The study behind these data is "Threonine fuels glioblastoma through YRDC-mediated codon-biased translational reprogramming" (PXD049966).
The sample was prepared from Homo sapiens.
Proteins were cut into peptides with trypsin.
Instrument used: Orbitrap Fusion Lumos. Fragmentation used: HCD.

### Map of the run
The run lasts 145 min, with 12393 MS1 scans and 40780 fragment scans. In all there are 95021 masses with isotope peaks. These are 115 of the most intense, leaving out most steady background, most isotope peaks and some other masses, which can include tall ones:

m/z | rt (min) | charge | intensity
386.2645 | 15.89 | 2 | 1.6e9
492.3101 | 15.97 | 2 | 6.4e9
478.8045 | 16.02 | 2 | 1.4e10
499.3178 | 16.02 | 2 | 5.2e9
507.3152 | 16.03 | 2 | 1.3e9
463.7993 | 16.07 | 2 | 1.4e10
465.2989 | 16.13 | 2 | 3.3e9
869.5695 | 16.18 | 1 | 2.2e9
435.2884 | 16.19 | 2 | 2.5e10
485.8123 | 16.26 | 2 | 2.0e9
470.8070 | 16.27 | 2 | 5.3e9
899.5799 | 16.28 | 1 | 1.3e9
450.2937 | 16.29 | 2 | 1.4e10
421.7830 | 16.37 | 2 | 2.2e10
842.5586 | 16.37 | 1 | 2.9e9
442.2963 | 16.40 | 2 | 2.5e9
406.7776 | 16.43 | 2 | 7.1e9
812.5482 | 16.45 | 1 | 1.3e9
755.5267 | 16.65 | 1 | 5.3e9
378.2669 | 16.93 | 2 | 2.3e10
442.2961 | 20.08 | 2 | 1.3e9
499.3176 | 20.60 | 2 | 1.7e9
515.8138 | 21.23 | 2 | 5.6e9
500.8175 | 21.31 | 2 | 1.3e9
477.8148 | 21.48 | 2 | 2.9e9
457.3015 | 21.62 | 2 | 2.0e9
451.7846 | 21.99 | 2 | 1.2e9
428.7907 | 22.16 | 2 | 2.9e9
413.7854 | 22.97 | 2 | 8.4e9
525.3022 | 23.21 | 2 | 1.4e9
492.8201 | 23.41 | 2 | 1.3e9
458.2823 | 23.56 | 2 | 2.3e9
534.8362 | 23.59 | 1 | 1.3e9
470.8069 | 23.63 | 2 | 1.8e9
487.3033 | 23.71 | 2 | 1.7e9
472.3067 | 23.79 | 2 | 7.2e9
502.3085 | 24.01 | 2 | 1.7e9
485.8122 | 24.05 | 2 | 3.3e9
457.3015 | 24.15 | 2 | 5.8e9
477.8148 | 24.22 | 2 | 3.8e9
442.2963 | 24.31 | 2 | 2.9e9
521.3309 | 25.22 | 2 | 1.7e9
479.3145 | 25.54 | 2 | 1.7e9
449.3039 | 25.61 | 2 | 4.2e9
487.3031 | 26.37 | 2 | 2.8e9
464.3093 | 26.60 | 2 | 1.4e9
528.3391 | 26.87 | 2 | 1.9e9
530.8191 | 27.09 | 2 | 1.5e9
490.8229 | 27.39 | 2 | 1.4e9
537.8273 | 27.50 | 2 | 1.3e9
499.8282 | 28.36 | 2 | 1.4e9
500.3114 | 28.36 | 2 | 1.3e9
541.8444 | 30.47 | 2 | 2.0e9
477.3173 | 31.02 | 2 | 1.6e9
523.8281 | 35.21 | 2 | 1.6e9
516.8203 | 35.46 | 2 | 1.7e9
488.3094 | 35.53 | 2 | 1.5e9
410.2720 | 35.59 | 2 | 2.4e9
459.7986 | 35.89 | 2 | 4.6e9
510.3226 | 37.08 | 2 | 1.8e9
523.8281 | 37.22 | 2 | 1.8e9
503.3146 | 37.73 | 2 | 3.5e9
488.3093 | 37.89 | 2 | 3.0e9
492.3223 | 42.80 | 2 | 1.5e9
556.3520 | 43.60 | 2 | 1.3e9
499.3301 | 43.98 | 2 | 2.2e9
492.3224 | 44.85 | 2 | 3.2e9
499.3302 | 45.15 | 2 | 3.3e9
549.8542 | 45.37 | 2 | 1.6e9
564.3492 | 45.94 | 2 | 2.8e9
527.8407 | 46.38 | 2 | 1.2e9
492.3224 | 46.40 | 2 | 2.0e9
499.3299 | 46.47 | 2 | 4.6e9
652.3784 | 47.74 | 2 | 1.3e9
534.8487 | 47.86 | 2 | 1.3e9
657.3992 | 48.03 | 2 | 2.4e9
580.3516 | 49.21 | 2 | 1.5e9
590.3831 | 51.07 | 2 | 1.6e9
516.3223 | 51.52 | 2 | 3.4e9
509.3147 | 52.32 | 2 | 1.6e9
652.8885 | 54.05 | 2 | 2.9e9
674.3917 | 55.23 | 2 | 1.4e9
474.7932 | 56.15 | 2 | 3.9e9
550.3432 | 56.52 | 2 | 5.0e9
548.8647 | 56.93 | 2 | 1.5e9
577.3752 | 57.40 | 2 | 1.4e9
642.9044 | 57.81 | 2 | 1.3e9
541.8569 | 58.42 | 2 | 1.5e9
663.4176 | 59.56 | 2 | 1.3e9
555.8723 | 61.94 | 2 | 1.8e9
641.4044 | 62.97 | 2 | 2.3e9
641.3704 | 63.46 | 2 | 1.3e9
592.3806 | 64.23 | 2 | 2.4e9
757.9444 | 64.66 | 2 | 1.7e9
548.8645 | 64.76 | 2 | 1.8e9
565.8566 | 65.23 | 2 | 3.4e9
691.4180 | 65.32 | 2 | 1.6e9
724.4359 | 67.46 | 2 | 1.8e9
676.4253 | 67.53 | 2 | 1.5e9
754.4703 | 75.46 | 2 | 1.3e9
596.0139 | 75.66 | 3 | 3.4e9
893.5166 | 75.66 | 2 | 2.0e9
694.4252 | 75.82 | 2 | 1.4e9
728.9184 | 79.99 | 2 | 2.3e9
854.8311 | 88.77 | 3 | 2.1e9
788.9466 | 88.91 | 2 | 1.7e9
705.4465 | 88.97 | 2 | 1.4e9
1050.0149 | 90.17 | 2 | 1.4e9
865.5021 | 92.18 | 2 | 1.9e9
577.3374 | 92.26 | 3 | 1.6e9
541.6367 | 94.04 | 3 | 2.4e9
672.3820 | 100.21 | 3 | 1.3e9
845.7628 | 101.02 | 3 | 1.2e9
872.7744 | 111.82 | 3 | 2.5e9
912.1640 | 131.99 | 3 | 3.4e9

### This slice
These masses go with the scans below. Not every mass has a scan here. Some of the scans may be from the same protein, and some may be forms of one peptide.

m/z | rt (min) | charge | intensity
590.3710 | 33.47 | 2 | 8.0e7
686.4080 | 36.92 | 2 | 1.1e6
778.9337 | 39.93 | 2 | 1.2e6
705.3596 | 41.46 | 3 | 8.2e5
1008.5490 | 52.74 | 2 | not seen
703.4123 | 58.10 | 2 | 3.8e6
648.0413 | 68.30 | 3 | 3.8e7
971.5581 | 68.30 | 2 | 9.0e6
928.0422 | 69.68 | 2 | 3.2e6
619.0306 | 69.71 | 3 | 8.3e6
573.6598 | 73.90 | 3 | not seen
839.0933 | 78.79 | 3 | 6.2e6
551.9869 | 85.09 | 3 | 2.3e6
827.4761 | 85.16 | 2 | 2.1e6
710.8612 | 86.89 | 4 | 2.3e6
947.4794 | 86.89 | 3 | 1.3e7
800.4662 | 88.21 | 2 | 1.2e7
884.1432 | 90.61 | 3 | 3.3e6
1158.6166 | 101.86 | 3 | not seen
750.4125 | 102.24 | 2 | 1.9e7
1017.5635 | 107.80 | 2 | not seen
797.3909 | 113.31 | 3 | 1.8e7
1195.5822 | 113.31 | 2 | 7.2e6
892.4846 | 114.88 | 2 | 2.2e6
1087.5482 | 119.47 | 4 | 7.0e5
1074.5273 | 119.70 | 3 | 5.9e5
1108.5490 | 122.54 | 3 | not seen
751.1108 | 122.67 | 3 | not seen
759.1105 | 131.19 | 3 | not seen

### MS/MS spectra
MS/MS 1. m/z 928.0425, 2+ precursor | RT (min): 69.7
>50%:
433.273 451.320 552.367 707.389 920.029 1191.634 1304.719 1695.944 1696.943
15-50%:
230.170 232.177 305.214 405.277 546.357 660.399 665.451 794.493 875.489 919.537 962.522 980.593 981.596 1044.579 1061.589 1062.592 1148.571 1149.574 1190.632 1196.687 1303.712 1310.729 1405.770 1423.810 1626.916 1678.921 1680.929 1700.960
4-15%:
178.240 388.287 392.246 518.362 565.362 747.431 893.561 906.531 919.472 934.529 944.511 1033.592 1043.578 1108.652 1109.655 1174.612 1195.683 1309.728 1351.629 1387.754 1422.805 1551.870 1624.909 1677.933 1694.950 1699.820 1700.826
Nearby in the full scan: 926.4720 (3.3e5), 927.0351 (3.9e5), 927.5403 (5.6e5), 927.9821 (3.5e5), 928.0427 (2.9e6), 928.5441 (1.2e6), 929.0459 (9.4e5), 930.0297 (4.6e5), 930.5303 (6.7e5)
Peak assignments: 433.273 [b1+]; 451.320 [y1+]; 552.367 [y2+]; 1191.634 [b8+ iso1]; 1190.632 [b8+]; 665.451 [y3+]; 660.399 [b3+]; 794.493 [y4+]; 305.214 [intact tag]; 546.357 [b2+]; 875.489 [b5+]; 962.522 [b6+]; 980.593 [y6+]; 405.277 [a1+]; 1061.589 [b7+]; 1303.712 [b9+]; 1195.683 [y8+]; 1109.655 [y7+ iso1]; 747.431 [b4+]; 893.561 [y5+]; 1043.578 [b7-H2O+]; 944.511 [b6-H2O+]; 1108.652 [y7+]; 1033.592 [a7+]; 1309.728 [y9+]; 934.529 [a6+]; 1422.805 [y10+]; 518.362 [a2+]
Call: [TMTpro]-QLNSQSVEITK[TMTpro]
Estimated confidence: high, 99%
From: General vesicular transport factor p115 (USO1, O60763)

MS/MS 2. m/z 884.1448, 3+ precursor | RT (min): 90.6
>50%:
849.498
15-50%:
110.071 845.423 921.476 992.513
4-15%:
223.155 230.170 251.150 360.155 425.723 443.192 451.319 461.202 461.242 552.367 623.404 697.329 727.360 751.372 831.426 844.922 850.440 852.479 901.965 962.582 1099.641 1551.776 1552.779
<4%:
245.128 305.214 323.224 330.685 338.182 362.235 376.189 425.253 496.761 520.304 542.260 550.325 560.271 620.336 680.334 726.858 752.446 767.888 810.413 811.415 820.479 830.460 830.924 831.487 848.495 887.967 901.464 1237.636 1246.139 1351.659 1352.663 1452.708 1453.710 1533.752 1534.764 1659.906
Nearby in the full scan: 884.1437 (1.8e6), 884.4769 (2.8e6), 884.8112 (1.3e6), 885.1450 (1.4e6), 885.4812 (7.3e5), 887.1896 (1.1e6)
Peak assignments: 849.498 [y5+]; 992.513 [b8+]; 921.476 [b7+]; 110.071 [imm H]; 844.922 [b14++]; 850.440 [b6+]; 1552.779 [b13+ iso1]; 751.372 [b5+]; 451.319 [y1+]; 962.582 [y6+]; 623.404 [y3+]; 1551.776 [b13+]; 552.367 [y2+]; 360.155 [internal-PFD]; 461.202 [internal-PFDT]; 223.155 [internal-HI-CO]; 251.150 [internal-HI]; 697.329 [internal-PFDTVH]; 1099.641 [y7+]; 1352.663 [b11+ iso1]; 1453.710 [b12+ iso1]; 752.446 [y4+]; 680.334 [b4+]; 901.464 [b15++]; 1351.659 [b11+]; 1452.708 [b12+]; 305.214 [intact tag]; 831.487 [y5-H2O+]; 338.182 [internal-TVH]; 520.304 [b3+]; 245.128 [internal-PF]; 362.235 [b1+]; 560.271 [internal-PFDTV]; 425.253 [y5++]; 550.325 [y7++]
Call: [TMTpro]-GGTC[Carbamidomethyl]AVAAPFDTVHIPEATK[TMTpro]
Estimated confidence: high, 99%
From: tRNA (uracil-5-)-methyltransferase homolog A (TRMT2A, Q8IZ69)

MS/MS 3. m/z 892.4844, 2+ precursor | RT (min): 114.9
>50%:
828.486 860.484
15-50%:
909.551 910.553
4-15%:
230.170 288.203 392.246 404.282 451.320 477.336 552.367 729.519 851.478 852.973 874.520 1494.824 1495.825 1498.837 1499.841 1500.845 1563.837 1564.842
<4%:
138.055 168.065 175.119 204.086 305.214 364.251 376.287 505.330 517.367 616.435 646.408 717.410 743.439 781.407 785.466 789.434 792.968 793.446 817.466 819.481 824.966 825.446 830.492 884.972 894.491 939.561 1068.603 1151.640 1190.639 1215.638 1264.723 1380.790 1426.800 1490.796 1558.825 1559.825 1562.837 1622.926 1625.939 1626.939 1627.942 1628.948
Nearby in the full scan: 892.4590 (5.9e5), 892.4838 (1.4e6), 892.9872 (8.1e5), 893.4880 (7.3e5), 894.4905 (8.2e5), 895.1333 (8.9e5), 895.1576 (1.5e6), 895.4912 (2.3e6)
Peak assignments: 860.484 [p-CH4SO++]; 288.203 [y2+]; 477.336 [a2+]; 392.246 [b1+]; 175.119 [y1+]; 305.214 [intact tag]; 717.410 [b4-CH4SO+]; 505.330 [b2+]; 939.561 [y8-CH4SO+]; 1068.603 [y9-CH4SO+]; 1215.638 [y10-CH4SO+]; 781.407 [b4+]; 894.491 [b5+]; 1190.639 [b8-CH4SO+]; 743.439 [y6+]; 364.251 [a1+]; 830.492 [b5-CH4SO+]
Call: [TMTpro]-SIM[Oxidation]ELM[Oxidation]NVLELR
Estimated confidence: fairly high, 90%
From: Structural maintenance of chromosomes protein 3 (SMC3, Q9UQE7)

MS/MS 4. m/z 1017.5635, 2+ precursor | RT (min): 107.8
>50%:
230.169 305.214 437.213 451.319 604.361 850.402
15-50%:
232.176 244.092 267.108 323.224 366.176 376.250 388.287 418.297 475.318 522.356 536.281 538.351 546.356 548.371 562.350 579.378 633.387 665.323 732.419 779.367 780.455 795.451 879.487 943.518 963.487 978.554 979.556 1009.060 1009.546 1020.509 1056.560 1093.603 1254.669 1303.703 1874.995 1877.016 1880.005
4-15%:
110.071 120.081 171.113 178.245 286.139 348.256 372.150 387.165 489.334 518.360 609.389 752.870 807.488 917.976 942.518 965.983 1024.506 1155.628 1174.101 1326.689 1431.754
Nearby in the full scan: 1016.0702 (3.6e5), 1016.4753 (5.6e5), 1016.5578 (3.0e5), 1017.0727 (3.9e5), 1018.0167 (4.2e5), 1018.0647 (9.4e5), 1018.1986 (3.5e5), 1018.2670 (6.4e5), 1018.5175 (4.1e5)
Peak assignments: 451.319 [y1+]; 604.361 [b3+]; 305.214 [intact tag]; 376.250 [b1+]; 879.487 [b5+]; 732.419 [b4+]; 579.378 [y2+]; 795.451 [y4+]; 1056.560 [y6+]; 979.556 [b6+ iso1]; 562.350 [y2-NH3+]; 978.554 [b6+]; 489.334 [b2+]; 1155.628 [y7+]; 348.256 [a1+]; 1326.689 [b9+]; 942.518 [y5+]; 120.081 [imm F]
Call: [TMTpro]-ALDQFVNFSEQK[TMTpro]
Estimated confidence: high, 99%
From: Structural maintenance of chromosomes protein 3 (SMC3, Q9UQE7)

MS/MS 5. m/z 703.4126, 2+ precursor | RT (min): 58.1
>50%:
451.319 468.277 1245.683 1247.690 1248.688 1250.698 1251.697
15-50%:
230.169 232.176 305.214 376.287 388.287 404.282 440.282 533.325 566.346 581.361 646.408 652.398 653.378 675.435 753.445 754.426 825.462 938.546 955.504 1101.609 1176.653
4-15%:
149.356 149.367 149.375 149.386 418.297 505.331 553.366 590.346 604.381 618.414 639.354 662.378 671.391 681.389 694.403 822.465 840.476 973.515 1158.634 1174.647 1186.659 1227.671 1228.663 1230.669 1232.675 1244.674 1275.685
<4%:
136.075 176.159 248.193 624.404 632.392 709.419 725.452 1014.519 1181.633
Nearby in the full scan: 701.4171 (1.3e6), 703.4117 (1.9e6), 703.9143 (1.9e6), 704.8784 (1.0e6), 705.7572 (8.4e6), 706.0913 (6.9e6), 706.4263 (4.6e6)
Peak assignments: 468.277 [b1+]; 451.319 [y1+]; 955.504 [b6+]; 652.398 [b3+]; 938.546 [y6+]; 305.214 [intact tag]; 825.462 [y5+]; 754.426 [y4+]; 581.361 [b2+]; 653.378 [y3+]; 753.445 [b4+]; 440.282 [a1+]; 566.346 [y2+]; 694.403 [p-H2O++]; 840.476 [b5+]; 553.366 [a2+]; 822.465 [b5-H2O+]; 725.452 [a4+]; 624.404 [a3+]; 136.075 [imm Y]
Call: [TMTpro]-YLATSDK[TMTpro]
Estimated confidence: high, 99%
From: AP-1 complex subunit sigma-1A (AP1S1, P61966)

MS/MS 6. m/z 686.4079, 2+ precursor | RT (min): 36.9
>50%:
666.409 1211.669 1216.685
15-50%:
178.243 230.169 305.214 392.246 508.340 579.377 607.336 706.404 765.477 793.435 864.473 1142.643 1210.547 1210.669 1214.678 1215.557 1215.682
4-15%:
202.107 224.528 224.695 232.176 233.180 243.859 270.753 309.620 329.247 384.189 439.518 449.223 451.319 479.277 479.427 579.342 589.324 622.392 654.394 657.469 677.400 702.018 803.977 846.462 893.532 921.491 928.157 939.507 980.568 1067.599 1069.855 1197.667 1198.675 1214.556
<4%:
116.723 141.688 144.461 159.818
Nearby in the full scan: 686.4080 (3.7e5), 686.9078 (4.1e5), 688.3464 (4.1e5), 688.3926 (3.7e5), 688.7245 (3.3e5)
Peak assignments: 666.409 [y4+]; 706.404 [b4+]; 607.336 [b3+]; 508.340 [y2+]; 864.473 [b6+]; 793.435 [b5+]; 765.477 [y5+]; 305.214 [intact tag]; 392.246 [b1+]; 579.377 [y3+]; 980.568 [y7+]; 451.319 [y1+]; 677.400 [p-H2O++]; 589.324 [b3-H2O+]; 921.491 [b7+]; 479.277 [b2+]; 846.462 [b6-H2O+]; 893.532 [y6+]; 579.342 [a3+]
Call: [TMTpro]-SSQVSAGK[TMTpro]
Estimated confidence: high, 99%
From: Threonine aspartase 1 (TASP1, Q9H6P5)

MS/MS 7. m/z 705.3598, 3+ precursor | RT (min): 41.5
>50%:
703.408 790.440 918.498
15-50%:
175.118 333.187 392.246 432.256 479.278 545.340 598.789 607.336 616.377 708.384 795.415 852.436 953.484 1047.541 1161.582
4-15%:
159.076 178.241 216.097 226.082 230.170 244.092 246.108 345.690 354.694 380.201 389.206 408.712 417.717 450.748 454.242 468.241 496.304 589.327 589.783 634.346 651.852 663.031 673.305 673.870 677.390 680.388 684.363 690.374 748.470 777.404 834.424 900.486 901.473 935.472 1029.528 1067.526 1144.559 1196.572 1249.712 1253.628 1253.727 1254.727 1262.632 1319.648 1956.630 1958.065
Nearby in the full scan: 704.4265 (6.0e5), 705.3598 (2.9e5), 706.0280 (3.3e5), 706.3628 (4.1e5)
Peak assignments: 790.440 [y8+]; 703.408 [y7+]; 918.498 [y9+]; 607.336 [b3+]; 432.256 [y4+]; 795.415 [b5+]; 708.384 [b4+]; 333.187 [y3+]; 545.340 [y5+]; 1047.541 [y10+]; 953.484 [b7+]; 616.377 [y6+]; 1161.582 [y11+]; 175.118 [y1+]; 852.436 [b6+]; 392.246 [b1+]; 479.278 [b2+]; 1067.526 [b8+]; 1029.528 [y10-H2O+]; 777.404 [b5-H2O+]; 901.473 [y9-NH3+]; 1196.572 [b9+]; 935.472 [b7-H2O+]; 216.097 [internal-SQ]; 900.486 [y9-H2O+]; 690.374 [b4-H2O+]; 450.748 [y9-H2O++]; 244.092 [internal-NE]; 1319.648 [y13+]; 589.327 [b3-H2O+]; 159.076 [internal-GT]; 226.082 [internal-NE-H2O]; 834.424 [b6-H2O+]; 246.108 [internal-TSG]; 680.388 [a4+]; 1262.632 [y12+]; 1144.559 [y11-NH3+]
Call: [TMTpro]-SSQTSGTNEQSSAIVSAR
Estimated confidence: high, 99%
From: General vesicular transport factor p115 (USO1, O60763)

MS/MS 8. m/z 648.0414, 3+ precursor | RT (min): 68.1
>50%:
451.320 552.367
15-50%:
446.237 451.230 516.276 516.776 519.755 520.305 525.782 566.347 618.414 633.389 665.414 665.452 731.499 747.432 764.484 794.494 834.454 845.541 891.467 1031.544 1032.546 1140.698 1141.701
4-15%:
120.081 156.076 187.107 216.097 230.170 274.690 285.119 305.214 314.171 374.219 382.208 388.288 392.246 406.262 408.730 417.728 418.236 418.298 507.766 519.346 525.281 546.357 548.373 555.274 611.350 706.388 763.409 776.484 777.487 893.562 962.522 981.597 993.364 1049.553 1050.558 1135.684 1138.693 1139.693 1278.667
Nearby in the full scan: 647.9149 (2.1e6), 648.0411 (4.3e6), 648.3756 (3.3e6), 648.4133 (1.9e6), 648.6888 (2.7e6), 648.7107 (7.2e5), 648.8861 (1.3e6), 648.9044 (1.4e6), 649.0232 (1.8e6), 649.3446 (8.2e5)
Compared with scan 1, the neutral mass is about 87.03 Da heavier. Recurring here: that scan's y1+, y2+, y3+, y4+ and y5+. Moved by the same mass: scan 1's b1+ to 520.305 (b2+ here), b2+ to 633.389 (b3+ here), b3+ to 747.432 (b4+ here), b5+ to 962.522 (b6+ here), b6+ to 1049.553 (b7+ here).
Peak assignments: 552.367 [y2+]; 451.320 [y1+]; 794.494 [y4+]; 633.389 [b3+]; 747.432 [b4+]; 665.452 [y3+]; 520.305 [b2+]; 1032.546 [b7-H2O+ iso1]; 1031.544 [b7-H2O+]; 962.522 [b6+]; 305.214 [intact tag]; 1050.558 [b7+ iso1]; 392.246 [b1+]; 1049.553 [b7+]; 776.484 [y4-H2O+]; 893.562 [y5+]
Call: [TMTpro]-SQLNSQSVEITK[TMTpro]
Estimated confidence: high, 99%
From: General vesicular transport factor p115 (USO1, O60763)

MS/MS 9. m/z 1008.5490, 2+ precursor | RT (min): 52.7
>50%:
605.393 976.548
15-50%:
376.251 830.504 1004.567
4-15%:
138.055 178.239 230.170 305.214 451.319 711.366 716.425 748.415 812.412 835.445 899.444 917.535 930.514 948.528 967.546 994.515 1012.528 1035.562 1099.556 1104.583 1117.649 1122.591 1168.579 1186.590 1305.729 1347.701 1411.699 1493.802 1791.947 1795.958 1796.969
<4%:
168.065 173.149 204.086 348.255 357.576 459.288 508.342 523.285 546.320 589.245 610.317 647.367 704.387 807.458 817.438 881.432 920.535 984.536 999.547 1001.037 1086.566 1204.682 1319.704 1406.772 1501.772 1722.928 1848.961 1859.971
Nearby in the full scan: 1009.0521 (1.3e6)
Peak assignments: 605.393 [y3+]; 976.548 [p-CH4SO++]; 830.504 [y5+]; 1004.567 [y7+]; 376.251 [b1+]; 917.535 [y6+]; 451.319 [y1+]; 1347.701 [b11-CH4SO+]; 1186.590 [b9+]; 1012.528 [b7+]; 1411.699 [b11+]; 948.528 [b7-CH4SO+]; 1122.591 [b9-CH4SO+]; 1099.556 [b8+]; 1168.579 [b9-H2O+]; 1035.562 [b8-CH4SO+]; 835.445 [b6-CH4SO+]; 899.444 [b6+]; 812.412 [b5+]; 748.415 [b5-CH4SO+]; 994.515 [b7-H2O+]; 305.214 [intact tag]; 1117.649 [y8+]; 1305.729 [y10+]; 711.366 [b4+]; 716.425 [y4-NH3+]; 1493.802 [y12+]; 610.317 [b3+]; 647.367 [b4-CH4SO+]; 1204.682 [y9+]; 1501.772 [b13-CH4SO+]; 508.342 [y2+]; 523.285 [b2+]; 999.547 [p-H2O++]; 881.432 [b6-H2O+]; 459.288 [b2-CH4SO+]; 984.536 [a7+]; 546.320 [b3-CH4SO+]; 1406.772 [y11+]; 348.255 [a1+]
Call: [TMTpro]-AM[Oxidation]STTSISSPQPGK[TMTpro]
Estimated confidence: high, 99%
From: Drebrin-like protein (DBNL, Q9UJU6)

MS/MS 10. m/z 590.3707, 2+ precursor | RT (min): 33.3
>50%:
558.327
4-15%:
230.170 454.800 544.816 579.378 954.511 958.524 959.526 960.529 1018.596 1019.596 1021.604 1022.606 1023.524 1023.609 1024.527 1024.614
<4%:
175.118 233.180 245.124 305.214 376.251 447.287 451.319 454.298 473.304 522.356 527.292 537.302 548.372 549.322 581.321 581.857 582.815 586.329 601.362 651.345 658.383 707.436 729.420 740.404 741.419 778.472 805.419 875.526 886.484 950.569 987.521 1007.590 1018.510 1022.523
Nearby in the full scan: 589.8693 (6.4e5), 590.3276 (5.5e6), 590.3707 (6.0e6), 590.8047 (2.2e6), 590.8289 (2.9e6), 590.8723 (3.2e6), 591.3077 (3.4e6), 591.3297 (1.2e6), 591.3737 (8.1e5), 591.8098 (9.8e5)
Peak assignments: 579.378 [y3+]; 601.362 [b4+]; 305.214 [intact tag]; 451.319 [y1+]; 729.420 [b6+]; 707.436 [y5+]; 473.304 [b2+]; 376.251 [b1+]; 581.857 [p-NH3++]; 522.356 [y2+]; 658.383 [b5+]
Call: [TMTpro]-APGAGAK[TMTpro]
Estimated confidence: low, 50%
From: Transforming acidic coiled-coil-containing protein 2 (TACC2, O95359), if the peptide is right

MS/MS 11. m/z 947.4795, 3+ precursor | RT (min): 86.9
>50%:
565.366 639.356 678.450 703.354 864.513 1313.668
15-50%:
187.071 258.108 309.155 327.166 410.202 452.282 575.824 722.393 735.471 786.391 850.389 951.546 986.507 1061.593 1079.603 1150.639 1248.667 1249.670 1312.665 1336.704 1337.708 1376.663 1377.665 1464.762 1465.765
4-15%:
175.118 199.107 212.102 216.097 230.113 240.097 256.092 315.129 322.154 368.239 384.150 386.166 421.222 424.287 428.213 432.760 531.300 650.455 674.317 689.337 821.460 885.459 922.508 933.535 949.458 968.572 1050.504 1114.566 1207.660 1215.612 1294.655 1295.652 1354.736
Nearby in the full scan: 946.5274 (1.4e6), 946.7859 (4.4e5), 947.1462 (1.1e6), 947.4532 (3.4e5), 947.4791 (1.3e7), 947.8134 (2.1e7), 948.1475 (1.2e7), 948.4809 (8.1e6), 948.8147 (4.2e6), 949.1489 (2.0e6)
Peak assignments: 678.450 [b3+]; 703.354 [y6+]; 565.366 [b2+]; 639.356 [y6-CH4SO+]; 864.513 [b5+]; 1313.668 [y12-CH4SO+ iso1]; 452.282 [b1+]; 1312.665 [y12-CH4SO+]; 1465.765 [b11+ iso1]; 735.471 [b4+]; 1079.603 [b7+]; 1464.762 [b11+]; 1150.639 [b8+]; 786.391 [y7-CH4SO+]; 1337.708 [b10+ iso1]; 1336.704 [b10+]; 850.389 [y7+]; 1377.665 [y12+ iso1]; 187.071 [internal-GE]; 951.546 [b6+]; 1376.663 [y12+]; 986.507 [y9-CH4SO+]; 327.166 [internal-QPT]; 1061.593 [b7-H2O+]; 309.155 [internal-QPT-H2O]; 258.108 [internal-EQ]; 216.097 [internal-SQ]; 885.459 [y8-CH4SO+]; 1207.660 [b9+]; 1050.504 [y9+]; 421.222 [y3+]; 949.458 [y8+]; 933.535 [b6-H2O+]; 175.118 [y1+]; 315.129 [internal-GEQ]; 428.213 [internal-PTQT]; 230.113 [internal-TQ]; 322.154 [y2+]; 199.107 [internal-PT]; 1215.612 [y11-CH4SO+]; 212.102 [internal-TQ-H2O]; 674.317 [internal-PTQTVM[Oxidation]]; 386.166 [internal-QAGE]; 240.097 [internal-EQ-H2O]; 1114.566 [y10-CH4SO+]; 424.287 [a1+]; 650.455 [a3+]
Call: [TMTpro]-FIIGESQAGEQPTQTVM[Oxidation]PGQVM[Oxidation]R
Estimated confidence: high, 99%
From: Gephyrin (GPHN, Q9NQX3)

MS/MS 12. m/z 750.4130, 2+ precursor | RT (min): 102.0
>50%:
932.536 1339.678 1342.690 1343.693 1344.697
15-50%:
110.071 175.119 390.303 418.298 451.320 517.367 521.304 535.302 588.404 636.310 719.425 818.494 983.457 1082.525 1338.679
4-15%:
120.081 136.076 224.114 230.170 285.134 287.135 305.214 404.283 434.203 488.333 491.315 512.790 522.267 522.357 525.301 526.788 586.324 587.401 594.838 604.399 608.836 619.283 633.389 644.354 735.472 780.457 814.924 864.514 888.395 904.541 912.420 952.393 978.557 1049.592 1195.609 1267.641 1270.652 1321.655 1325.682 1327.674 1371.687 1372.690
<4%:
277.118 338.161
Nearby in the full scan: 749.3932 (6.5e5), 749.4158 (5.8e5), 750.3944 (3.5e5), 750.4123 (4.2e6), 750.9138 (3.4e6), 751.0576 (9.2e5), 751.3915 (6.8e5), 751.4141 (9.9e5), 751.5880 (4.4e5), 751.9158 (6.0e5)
Peak assignments: 1082.525 [y9+]; 418.298 [b1+]; 983.457 [y8+]; 636.310 [y5+]; 175.119 [y1+]; 588.404 [b3+]; 517.367 [b2+]; 390.303 [a1+]; 305.214 [intact tag]; 864.514 [b5+]; 735.472 [b4+]; 120.081 [imm F]; 1049.592 [b7+]; 912.420 [y7+]; 978.557 [b6+]; 619.283 [y5-NH3+]; 522.267 [y4+]; 434.203 [y3-NH3+]; 287.135 [y2-NH3+]
Call: [TMTpro]-IVAFENAFER
Estimated confidence: high, 99%
From: General vesicular transport factor p115 (USO1, O60763)

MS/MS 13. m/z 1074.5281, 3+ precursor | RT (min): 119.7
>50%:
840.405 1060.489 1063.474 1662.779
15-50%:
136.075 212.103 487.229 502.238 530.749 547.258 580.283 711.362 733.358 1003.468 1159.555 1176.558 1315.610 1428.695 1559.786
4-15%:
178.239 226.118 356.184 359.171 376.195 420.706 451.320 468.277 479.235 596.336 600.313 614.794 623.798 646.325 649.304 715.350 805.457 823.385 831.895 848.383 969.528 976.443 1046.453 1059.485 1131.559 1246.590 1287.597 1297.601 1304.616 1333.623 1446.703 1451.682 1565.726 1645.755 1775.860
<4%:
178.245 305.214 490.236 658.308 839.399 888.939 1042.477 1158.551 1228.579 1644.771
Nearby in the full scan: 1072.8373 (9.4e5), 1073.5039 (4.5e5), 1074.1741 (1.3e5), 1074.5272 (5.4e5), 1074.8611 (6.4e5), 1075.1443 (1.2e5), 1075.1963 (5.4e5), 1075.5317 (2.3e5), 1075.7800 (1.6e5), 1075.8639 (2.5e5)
Peak assignments: 1060.489 [b6+]; 1662.779 [y15+]; 840.405 [b4+]; 1063.474 [y10+]; 1003.468 [b5+]; 1315.610 [b9-H2O+]; 733.358 [y7+]; 1159.555 [b7+]; 711.362 [b3+]; 547.258 [y5+]; 212.103 [internal-PN]; 136.075 [imm Y]; 1559.786 [b11+]; 1176.558 [y11+]; 487.229 [internal-PNFQ]; 1428.695 [b10-H2O+]; 1304.616 [y12+]; 359.171 [y3-NH3+]; 848.383 [y8+]; 1333.623 [b9+]; 376.195 [y3+]; 1446.703 [b10+]; 596.336 [b2+]; 600.313 [internal-PNFQI]; 468.277 [b1+]; 1645.755 [y15-NH3+]; 976.443 [y9+]; 1287.597 [y12-NH3+]; 1131.559 [a7+]; 1246.590 [b8+]; 1451.682 [y13+]; 831.895 [y15++]; 1775.860 [y16+]; 1565.726 [y14+]; 1046.453 [y10-NH3+]; 823.385 [b4-NH3+]; 646.325 [y6+]; 715.350 [y7-H2O+]; 490.236 [y4+]; 1228.579 [b8-H2O+]; 305.214 [intact tag]; 1042.477 [b6-H2O+]; 1644.771 [y15-H2O+]; 1158.551 [y11-H2O+]
Call: [TMTpro]-YQDEYGVSSIIPNFQISQDSVGNSNR
Estimated confidence: high, 99%
From: E3 ubiquitin-protein ligase RNF138 (RNF138, Q8WVD3)

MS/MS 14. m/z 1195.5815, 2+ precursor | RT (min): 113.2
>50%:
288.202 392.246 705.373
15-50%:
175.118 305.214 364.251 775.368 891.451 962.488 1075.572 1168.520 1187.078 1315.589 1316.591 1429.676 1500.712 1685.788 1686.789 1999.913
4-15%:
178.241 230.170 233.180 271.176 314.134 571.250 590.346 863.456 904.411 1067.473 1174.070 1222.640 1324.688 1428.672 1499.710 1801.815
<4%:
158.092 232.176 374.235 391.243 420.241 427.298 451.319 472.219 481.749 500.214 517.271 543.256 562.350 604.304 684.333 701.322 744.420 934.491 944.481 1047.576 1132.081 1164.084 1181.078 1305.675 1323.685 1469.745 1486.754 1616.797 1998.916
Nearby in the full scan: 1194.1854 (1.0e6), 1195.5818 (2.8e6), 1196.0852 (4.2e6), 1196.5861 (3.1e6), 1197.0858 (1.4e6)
Peak assignments: 288.202 [y2+]; 392.246 [b1+]; 705.373 [b4+]; 1187.078 [p-NH3++]; 775.368 [y7+]; 962.488 [b6+]; 1316.591 [y11+ iso1]; 1075.572 [b7+]; 1168.520 [y10+]; 364.251 [a1+]; 1315.589 [y11+]; 1500.712 [y13+ iso1]; 175.118 [y1+]; 1685.788 [y14+]; 891.451 [b5+]; 305.214 [intact tag]; 1067.473 [y9+]; 1428.672 [y12+]; 1499.710 [y13+]; 1222.640 [b8+]; 590.346 [b3+]; 904.411 [y8+]; 863.456 [a5+]; 571.250 [internal-PTDWA]; 314.134 [internal-PTD]; 271.176 [y2-NH3+]; 1998.916 [y17+]; 604.304 [y5+]; 1047.576 [a7+]; 684.333 [internal-PTDWAL]; 1323.685 [b9+]; 1305.675 [b9-H2O+]; 934.491 [a6+]; 701.322 [y6-NH3+]; 500.214 [internal-PTDW]; 158.092 [y1-NH3+]; 944.481 [b6-H2O+]; 562.350 [a3+]; 1486.754 [b10+]; 517.271 [y4+]
Call: [TMTpro]-SPTDWALFTYEGNSNDIR
Estimated confidence: high, 99%
From: Drebrin-like protein (DBNL, Q9UJU6)

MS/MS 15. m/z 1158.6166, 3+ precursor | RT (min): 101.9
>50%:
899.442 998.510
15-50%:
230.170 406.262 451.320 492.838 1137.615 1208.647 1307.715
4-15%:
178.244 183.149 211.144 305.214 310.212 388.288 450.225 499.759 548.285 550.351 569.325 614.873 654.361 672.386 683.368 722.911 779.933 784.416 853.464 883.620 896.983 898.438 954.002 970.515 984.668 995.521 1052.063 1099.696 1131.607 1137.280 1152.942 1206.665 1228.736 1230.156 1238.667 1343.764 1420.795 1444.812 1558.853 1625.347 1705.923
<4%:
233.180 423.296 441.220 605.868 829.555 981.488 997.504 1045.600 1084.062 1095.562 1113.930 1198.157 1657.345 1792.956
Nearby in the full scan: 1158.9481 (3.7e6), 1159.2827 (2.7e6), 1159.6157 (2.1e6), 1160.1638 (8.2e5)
Peak assignments: 998.510 [b6+]; 899.442 [b5+]; 1137.615 [p-CH4SO+++ iso1]; 1208.647 [b8+]; 451.320 [y1+]; 1307.715 [b9+]; 492.838 [y3++]; 406.262 [b1+]; 1137.280 [p-CH4SO+++]; 683.368 [b3+]; 211.144 [internal-PL]; 310.212 [internal-VPL]; 614.873 [y5++]; 569.325 [b2+]; 970.515 [a6+]; 984.668 [y3+]; 1206.665 [y16-CH4SO++]; 305.214 [intact tag]; 1228.736 [y5+]; 1444.812 [y7+]; 1152.942 [p-NH3+++]; 784.416 [b4+]; 1343.764 [y6+]; 1420.795 [b10+]; 1238.667 [y16++]; 853.464 [y9++]; 183.149 [internal-PL-CO]; 1558.853 [y8+]; 883.620 [y2+]; 954.002 [y11++]; 1052.063 [y13-CH4SO++]; 672.386 [y6++]; 779.933 [y8++]; 1099.696 [y4+]; 550.351 [y4++]; 896.983 [y10++]; 722.911 [y7++]; 1230.156 [y16-NH3++]; 1705.923 [y9+]; 1792.956 [y10+]; 1095.562 [b7+]; 423.296 [internal-PLVL]; 981.488 [b6-NH3+]; 1084.062 [y13++]; 605.868 [y5-H2O++]
Call: [TMTpro]-TYNTDVPLVLM[Oxidation]NSFNTDEDTK[TMTpro]K[TMTpro]
Estimated confidence: high, 99%
From: UTP--glucose-1-phosphate uridylyltransferase (UGP2, Q16851)

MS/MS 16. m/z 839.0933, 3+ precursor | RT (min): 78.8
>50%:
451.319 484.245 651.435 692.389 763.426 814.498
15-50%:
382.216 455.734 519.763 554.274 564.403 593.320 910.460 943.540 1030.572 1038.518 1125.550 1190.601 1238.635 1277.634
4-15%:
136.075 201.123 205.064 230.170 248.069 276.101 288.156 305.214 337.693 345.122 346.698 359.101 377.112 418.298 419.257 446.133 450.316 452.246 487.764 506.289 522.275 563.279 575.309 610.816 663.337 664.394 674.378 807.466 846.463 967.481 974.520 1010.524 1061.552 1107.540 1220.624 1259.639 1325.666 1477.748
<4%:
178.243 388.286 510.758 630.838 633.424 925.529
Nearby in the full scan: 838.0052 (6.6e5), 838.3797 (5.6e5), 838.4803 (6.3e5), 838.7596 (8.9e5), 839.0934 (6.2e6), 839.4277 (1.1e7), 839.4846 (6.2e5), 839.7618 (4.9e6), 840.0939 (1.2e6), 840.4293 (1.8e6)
Peak assignments: 451.319 [y1+]; 651.435 [y3+]; 763.426 [b5+]; 692.389 [b4+]; 814.498 [y4+]; 564.403 [y2+]; 1038.518 [b8+]; 1030.572 [y6+]; 1277.634 [y8+]; 910.460 [b6+]; 593.320 [b3+]; 1125.550 [b9+]; 943.540 [y5+]; 1238.635 [b10+]; 1190.601 [y7+]; 1107.540 [b9-H2O+]; 967.481 [b7+]; 1220.624 [b10-H2O+]; 276.101 [internal-AM[Oxidation]G]; 1325.666 [b11+]; 846.463 [b6-CH4SO+]; 974.520 [b8-CH4SO+]; 248.069 [internal-SC[Carbamidomethyl]]; 664.394 [a4+]; 419.257 [b1+]; 674.378 [b4-H2O+]; 205.064 [internal-M[Oxidation]G]; 575.309 [b3-H2O+]; 305.214 [intact tag]; 1010.524 [a8+]; 1477.748 [y10+]; 506.289 [b2+]; 201.123 [internal-SL]; 1061.552 [b9-CH4SO+]; 136.075 [imm Y]; 359.101 [internal-C[Carbamidomethyl]SE-H2O]; 377.112 [internal-C[Carbamidomethyl]SE]; 288.156 [internal-SLS]; 633.424 [y3-H2O+]; 925.529 [y5-H2O+]
Call: [TMTpro]-NSSVAM[Oxidation]GASLSC[Carbamidomethyl]SEYSLK[TMTpro]
Estimated confidence: high, 99%
From: Copper homeostasis protein cutC homolog (CUTC, Q9NTM9)

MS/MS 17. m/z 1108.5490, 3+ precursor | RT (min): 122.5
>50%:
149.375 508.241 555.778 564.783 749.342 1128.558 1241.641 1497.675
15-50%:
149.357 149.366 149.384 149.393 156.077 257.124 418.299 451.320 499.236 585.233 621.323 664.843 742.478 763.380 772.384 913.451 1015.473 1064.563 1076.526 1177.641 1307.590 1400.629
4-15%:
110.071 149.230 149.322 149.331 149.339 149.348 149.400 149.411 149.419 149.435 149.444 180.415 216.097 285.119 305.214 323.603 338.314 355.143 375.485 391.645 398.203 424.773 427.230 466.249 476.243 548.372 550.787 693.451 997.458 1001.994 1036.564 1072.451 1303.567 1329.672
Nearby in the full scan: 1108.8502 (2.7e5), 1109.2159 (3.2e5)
Peak assignments: 1497.675 [y13+]; 1241.641 [b8+]; 1128.558 [b7+]; 749.342 [y13++]; 913.451 [y8+]; 1015.473 [b6+]; 1400.629 [y12+]; 585.233 [internal-PPC[Carbamidomethyl]TE]; 418.299 [b1+]; 1064.563 [b7-CH4SO+]; 156.077 [y1+]; 1177.641 [b8-CH4SO+]; 257.124 [y2+]; 110.071 [imm H]; 997.458 [b6-H2O+]; 355.143 [internal-PPC[Carbamidomethyl]]; 305.214 [intact tag]; 427.230 [y4+]; 1303.567 [y11+]
Call: [TMTpro]-ISM[Oxidation]M[Oxidation]DTLLSQSVALPPC[Carbamidomethyl]TEPNFQGLTH
Estimated confidence: fairly high, 90%
From: Uncharacterized protein C1orf50 (C1orf50, Q9BV19)

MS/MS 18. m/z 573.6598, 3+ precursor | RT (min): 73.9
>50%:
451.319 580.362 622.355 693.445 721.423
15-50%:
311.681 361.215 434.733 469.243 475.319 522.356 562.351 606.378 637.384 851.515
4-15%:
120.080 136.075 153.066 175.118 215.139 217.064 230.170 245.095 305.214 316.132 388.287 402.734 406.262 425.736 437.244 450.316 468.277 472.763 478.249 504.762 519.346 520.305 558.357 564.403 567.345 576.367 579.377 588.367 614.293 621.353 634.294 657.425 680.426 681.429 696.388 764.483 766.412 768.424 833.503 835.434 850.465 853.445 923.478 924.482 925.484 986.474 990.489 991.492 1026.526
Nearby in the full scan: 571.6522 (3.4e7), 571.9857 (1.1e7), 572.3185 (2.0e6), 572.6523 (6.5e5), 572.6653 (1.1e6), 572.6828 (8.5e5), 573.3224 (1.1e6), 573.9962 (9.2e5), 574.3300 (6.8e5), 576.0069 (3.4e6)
Peak assignments: 580.362 [y2+]; 451.319 [y1+]; 622.355 [b3+]; 721.423 [b4+]; 693.445 [y3+]; 475.319 [b2+]; 851.515 [y5+]; 562.351 [y2-H2O+]; 305.214 [intact tag]; 764.483 [y4+]; 1026.526 [b7+]; 833.503 [y5-H2O+]; 657.425 [b4-CH4SO+]; 558.357 [b3-CH4SO+]
Call: [TMTpro]-GLM[Oxidation]VM[Oxidation]SAIEK[TMTpro]
Estimated confidence: high, 99%
From: Iron-sulfur cluster transfer protein NUBPL (NUBPL, Q8TB37)

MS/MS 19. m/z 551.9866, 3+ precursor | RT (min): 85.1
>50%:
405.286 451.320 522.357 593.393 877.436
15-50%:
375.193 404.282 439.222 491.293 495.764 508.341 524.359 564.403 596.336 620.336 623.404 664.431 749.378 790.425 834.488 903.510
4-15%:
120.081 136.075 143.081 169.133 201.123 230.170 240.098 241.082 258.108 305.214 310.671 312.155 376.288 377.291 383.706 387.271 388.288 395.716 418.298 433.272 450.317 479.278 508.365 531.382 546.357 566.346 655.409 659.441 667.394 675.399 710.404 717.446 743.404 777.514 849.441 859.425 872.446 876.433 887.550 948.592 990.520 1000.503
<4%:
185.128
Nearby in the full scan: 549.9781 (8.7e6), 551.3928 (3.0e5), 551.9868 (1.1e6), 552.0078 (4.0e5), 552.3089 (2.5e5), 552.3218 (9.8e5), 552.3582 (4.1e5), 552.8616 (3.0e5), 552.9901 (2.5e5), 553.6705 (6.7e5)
Peak assignments: 451.320 [y1+]; 522.357 [y2+]; 593.393 [y3+]; 620.336 [b2+]; 664.431 [y4+]; 491.293 [b1+]; 305.214 [intact tag]; 990.520 [b6+]
Call: [TMTpro]-WEAEAVAAAK[TMTpro]
Estimated confidence: fairly high, 90%
Also possible: [TMTpro]-WEEAAVAAAK[TMTpro] - very low, 10%
These differ by one swap of neighbours.
From: Tubulin polyglutamylase TTLL11 (TTLL11, Q8NHH1)

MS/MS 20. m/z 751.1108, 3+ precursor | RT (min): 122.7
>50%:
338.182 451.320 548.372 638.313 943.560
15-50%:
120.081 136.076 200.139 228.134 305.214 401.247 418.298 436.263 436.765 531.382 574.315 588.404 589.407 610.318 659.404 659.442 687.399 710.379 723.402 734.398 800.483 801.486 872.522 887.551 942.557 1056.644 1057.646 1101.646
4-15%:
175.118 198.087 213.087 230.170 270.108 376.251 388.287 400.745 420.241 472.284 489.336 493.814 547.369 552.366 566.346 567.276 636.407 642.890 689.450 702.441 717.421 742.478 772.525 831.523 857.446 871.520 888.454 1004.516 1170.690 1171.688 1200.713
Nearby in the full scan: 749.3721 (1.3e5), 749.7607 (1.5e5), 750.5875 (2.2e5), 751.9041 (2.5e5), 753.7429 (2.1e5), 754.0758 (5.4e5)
Peak assignments: 548.372 [y2+]; 451.320 [y1+]; 1101.646 [b8+]; 436.263 [y6-NH3++]; 305.214 [intact tag]; 887.551 [b6+]; 136.076 [imm Y]; 659.442 [b4+]; 871.520 [y6-NH3+]; 1200.713 [b9+]; 489.336 [b2+]; 376.251 [b1+]; 831.523 [y5+]; 772.525 [b5+]
Call: [TMTpro]-AIGLLDVDVYGPSVPK[TMTpro]
Estimated confidence: high, 99%
From: Iron-sulfur cluster transfer protein NUBPL (NUBPL, Q8TB37)

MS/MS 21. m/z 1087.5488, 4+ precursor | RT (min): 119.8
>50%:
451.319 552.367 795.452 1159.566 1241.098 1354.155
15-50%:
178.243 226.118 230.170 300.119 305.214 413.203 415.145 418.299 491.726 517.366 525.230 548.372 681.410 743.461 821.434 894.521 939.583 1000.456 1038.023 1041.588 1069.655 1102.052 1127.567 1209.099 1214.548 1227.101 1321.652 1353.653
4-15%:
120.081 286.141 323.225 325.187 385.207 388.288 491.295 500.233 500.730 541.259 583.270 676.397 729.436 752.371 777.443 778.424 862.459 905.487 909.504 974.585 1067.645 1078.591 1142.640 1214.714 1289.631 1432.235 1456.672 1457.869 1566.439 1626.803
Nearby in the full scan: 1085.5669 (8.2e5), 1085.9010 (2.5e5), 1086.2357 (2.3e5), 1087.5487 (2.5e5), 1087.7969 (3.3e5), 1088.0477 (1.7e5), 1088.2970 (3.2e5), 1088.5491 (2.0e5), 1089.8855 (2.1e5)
Peak assignments: 1241.098 [b15++]; 795.452 [y4+]; 1354.155 [b17++ iso1]; 451.319 [y1+]; 552.367 [y2+]; 1159.566 [b14++]; 894.521 [y5+]; 300.119 [internal-PSD]; 1353.653 [b17++]; 681.410 [y3+]; 1102.052 [b13++]; 1041.588 [y6+]; 226.118 [internal-PQ]; 1038.023 [b12++]; 305.214 [intact tag]; 413.203 [internal-PSDL]; 1214.548 [b7+]; 1000.456 [b5+]; 821.434 [y12++]; 525.230 [internal-PQPSD]; 120.081 [imm F]; 778.424 [y4-NH3+]; 1142.640 [y7+]; 1456.672 [b9+]; 752.371 [b3+]; 1289.631 [b16++]; 777.443 [y4-H2O+]; 491.295 [b1+]; 676.397 [internal-DK[TMTpro]Q]; 500.233 [internal-PSDLS]
Call: [TMTpro]-WTC[Carbamidomethyl]M[Oxidation]TVDLEADK[TMTpro]QDYPQPSDLSTFVNETK[TMTpro]
Estimated confidence: high, 99%
From: Transforming acidic coiled-coil-containing protein 2 (TACC2, O95359)

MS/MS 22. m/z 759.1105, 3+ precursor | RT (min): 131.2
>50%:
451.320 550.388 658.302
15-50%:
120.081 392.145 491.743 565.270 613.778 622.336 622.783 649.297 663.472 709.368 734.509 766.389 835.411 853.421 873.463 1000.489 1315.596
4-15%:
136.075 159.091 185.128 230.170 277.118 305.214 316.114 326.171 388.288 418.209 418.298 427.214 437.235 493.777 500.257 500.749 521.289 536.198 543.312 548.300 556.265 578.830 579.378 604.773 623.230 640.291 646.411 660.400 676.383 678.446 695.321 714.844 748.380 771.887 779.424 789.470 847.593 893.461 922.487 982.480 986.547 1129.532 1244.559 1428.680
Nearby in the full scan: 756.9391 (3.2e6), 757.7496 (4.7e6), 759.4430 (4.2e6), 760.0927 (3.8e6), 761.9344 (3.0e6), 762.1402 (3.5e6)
Peak assignments: 451.320 [y1+]; 873.463 [b6+]; 579.378 [y2+]; 548.300 [b3+]; 678.446 [y3+]; 305.214 [intact tag]; 986.547 [b7+]
Call: [TMTpro]-AGDPLDLVALAEQVQK[TMTpro]
Estimated confidence: fairly high, 90%
From: Uncharacterized protein C1orf50 (C1orf50, Q9BV19)

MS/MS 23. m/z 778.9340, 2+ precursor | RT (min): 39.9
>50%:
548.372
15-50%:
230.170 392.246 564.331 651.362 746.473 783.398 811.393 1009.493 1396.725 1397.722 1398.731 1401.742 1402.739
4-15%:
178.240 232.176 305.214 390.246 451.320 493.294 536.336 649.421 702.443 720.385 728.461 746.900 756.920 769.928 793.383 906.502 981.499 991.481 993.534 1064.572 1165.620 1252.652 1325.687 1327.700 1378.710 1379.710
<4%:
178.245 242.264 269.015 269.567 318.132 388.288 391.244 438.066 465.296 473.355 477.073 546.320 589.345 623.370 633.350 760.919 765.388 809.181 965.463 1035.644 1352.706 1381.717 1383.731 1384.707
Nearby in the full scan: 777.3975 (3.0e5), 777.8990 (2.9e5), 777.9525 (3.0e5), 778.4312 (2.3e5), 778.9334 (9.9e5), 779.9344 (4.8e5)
Peak assignments: 548.372 [y2+]; 746.473 [y4+]; 1009.493 [b7+]; 811.393 [b5+]; 651.362 [b4+]; 392.246 [b1+]; 564.331 [b3+]; 783.398 [a5+]; 769.928 [p-H2O++]; 993.534 [y6+]; 906.502 [y5+]; 493.294 [b2+]; 305.214 [intact tag]; 981.499 [a7+]; 793.383 [b5-H2O+]; 1165.620 [y8+]; 451.320 [y1+]; 728.461 [y4-H2O+]; 991.481 [b7-H2O+]; 536.336 [a3+]; 1064.572 [y7+]; 649.421 [y3+]; 623.370 [a4+]; 465.296 [a2+]; 633.350 [b4-H2O+]; 546.320 [b3-H2O+]
Call: [TMTpro]-STASC[Carbamidomethyl]PTPK[TMTpro]
Estimated confidence: high, 99%
From: Gephyrin (GPHN, Q9NQX3)

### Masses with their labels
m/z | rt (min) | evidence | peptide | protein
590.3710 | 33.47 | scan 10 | [TMTpro]-APGAGAK[TMTpro] (uncertain) | TACC2, if the peptide is right
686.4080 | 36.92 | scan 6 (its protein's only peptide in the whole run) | [TMTpro]-SSQVSAGK[TMTpro] | TASP1 (rests on one peptide)
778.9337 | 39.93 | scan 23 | [TMTpro]-STASC[Carbamidomethyl]PTPK[TMTpro] | GPHN
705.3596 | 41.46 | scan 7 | [TMTpro]-SSQTSGTNEQSSAIVSAR | USO1
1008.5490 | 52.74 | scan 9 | [TMTpro]-AM[Oxidation]STTSISSPQPGK[TMTpro] | DBNL
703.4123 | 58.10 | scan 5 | [TMTpro]-YLATSDK[TMTpro] | AP1S1
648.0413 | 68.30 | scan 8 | [TMTpro]-SQLNSQSVEITK[TMTpro] | USO1
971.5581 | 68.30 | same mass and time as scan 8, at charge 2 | [TMTpro]-SQLNSQSVEITK[TMTpro] | USO1
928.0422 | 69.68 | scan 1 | [TMTpro]-QLNSQSVEITK[TMTpro] | USO1
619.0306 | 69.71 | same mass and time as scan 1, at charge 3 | [TMTpro]-QLNSQSVEITK[TMTpro] | USO1
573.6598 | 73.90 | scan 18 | [TMTpro]-GLM[Oxidation]VM[Oxidation]SAIEK[TMTpro] | NUBPL
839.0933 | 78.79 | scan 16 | [TMTpro]-NSSVAM[Oxidation]GASLSC[Carbamidomethyl]SEYSLK[TMTpro] | CUTC
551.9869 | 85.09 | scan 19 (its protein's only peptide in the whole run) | [TMTpro]-WEAEAVAAAK[TMTpro] | TTLL11 (rests on one peptide)
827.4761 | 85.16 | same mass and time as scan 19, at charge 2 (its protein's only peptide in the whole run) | [TMTpro]-WEAEAVAAAK[TMTpro] | TTLL11 (rests on one peptide)
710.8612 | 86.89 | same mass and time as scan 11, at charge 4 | [TMTpro]-FIIGESQAGEQPTQTVM[Oxidation]PGQVM[Oxidation]R | GPHN
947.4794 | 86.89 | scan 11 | [TMTpro]-FIIGESQAGEQPTQTVM[Oxidation]PGQVM[Oxidation]R | GPHN
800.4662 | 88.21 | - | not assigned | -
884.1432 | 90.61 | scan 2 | [TMTpro]-GGTC[Carbamidomethyl]AVAAPFDTVHIPEATK[TMTpro] | TRMT2A
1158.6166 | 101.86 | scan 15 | [TMTpro]-TYNTDVPLVLM[Oxidation]NSFNTDEDTK[TMTpro]K[TMTpro] | UGP2
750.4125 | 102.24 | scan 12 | [TMTpro]-IVAFENAFER | USO1
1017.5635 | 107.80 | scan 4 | [TMTpro]-ALDQFVNFSEQK[TMTpro] | SMC3
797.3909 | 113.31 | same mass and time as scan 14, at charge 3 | [TMTpro]-SPTDWALFTYEGNSNDIR | DBNL
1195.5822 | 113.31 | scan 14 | [TMTpro]-SPTDWALFTYEGNSNDIR | DBNL
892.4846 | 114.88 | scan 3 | [TMTpro]-SIM[Oxidation]ELM[Oxidation]NVLELR | SMC3
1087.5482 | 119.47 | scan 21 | [TMTpro]-WTC[Carbamidomethyl]M[Oxidation]TVDLEADK[TMTpro]QDYPQPSDLSTFVNETK[TMTpro] | TACC2
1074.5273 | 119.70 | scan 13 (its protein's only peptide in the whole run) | [TMTpro]-YQDEYGVSSIIPNFQISQDSVGNSNR | RNF138 (rests on one peptide)
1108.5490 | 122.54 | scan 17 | [TMTpro]-ISM[Oxidation]M[Oxidation]DTLLSQSVALPPC[Carbamidomethyl]TEPNFQGLTH | C1orf50
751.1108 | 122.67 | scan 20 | [TMTpro]-AIGLLDVDVYGPSVPK[TMTpro] | NUBPL
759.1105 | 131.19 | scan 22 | [TMTpro]-AGDPLDLVALAEQVQK[TMTpro] | C1orf50

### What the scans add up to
- Scans 1, 7, 8 and 12: 4 peptides of General vesicular transport factor p115 (USO1, O60763). These scans cover residues 203-212, 765-782 and 799-810 of its 962 residues.
- Scans 3 and 4: 2 peptides of Structural maintenance of chromosomes protein 3 (SMC3, Q9UQE7). These scans cover residues 986-997 and 1013-1024 of its 1217 residues.
- Scans 9 and 14: 2 peptides of Drebrin-like protein (DBNL, Q9UJU6). These scans cover residues 24-41 and 267-280 of its 430 residues.
- Scans 11 and 23: 2 peptides of Gephyrin (GPHN, Q9NQX3). These scans cover residues 280-288 and 388-410 of its 736 residues.
- Scans 17 and 22: 2 peptides of Uncharacterized protein C1orf50 (C1orf50, Q9BV19). These scans cover residues 50-65 and 173-199 of its 199 residues.
- Scans 18 and 20: 2 peptides of Iron-sulfur cluster transfer protein NUBPL (NUBPL, Q8TB37). These scans cover residues 100-115 and 158-167 of its 319 residues.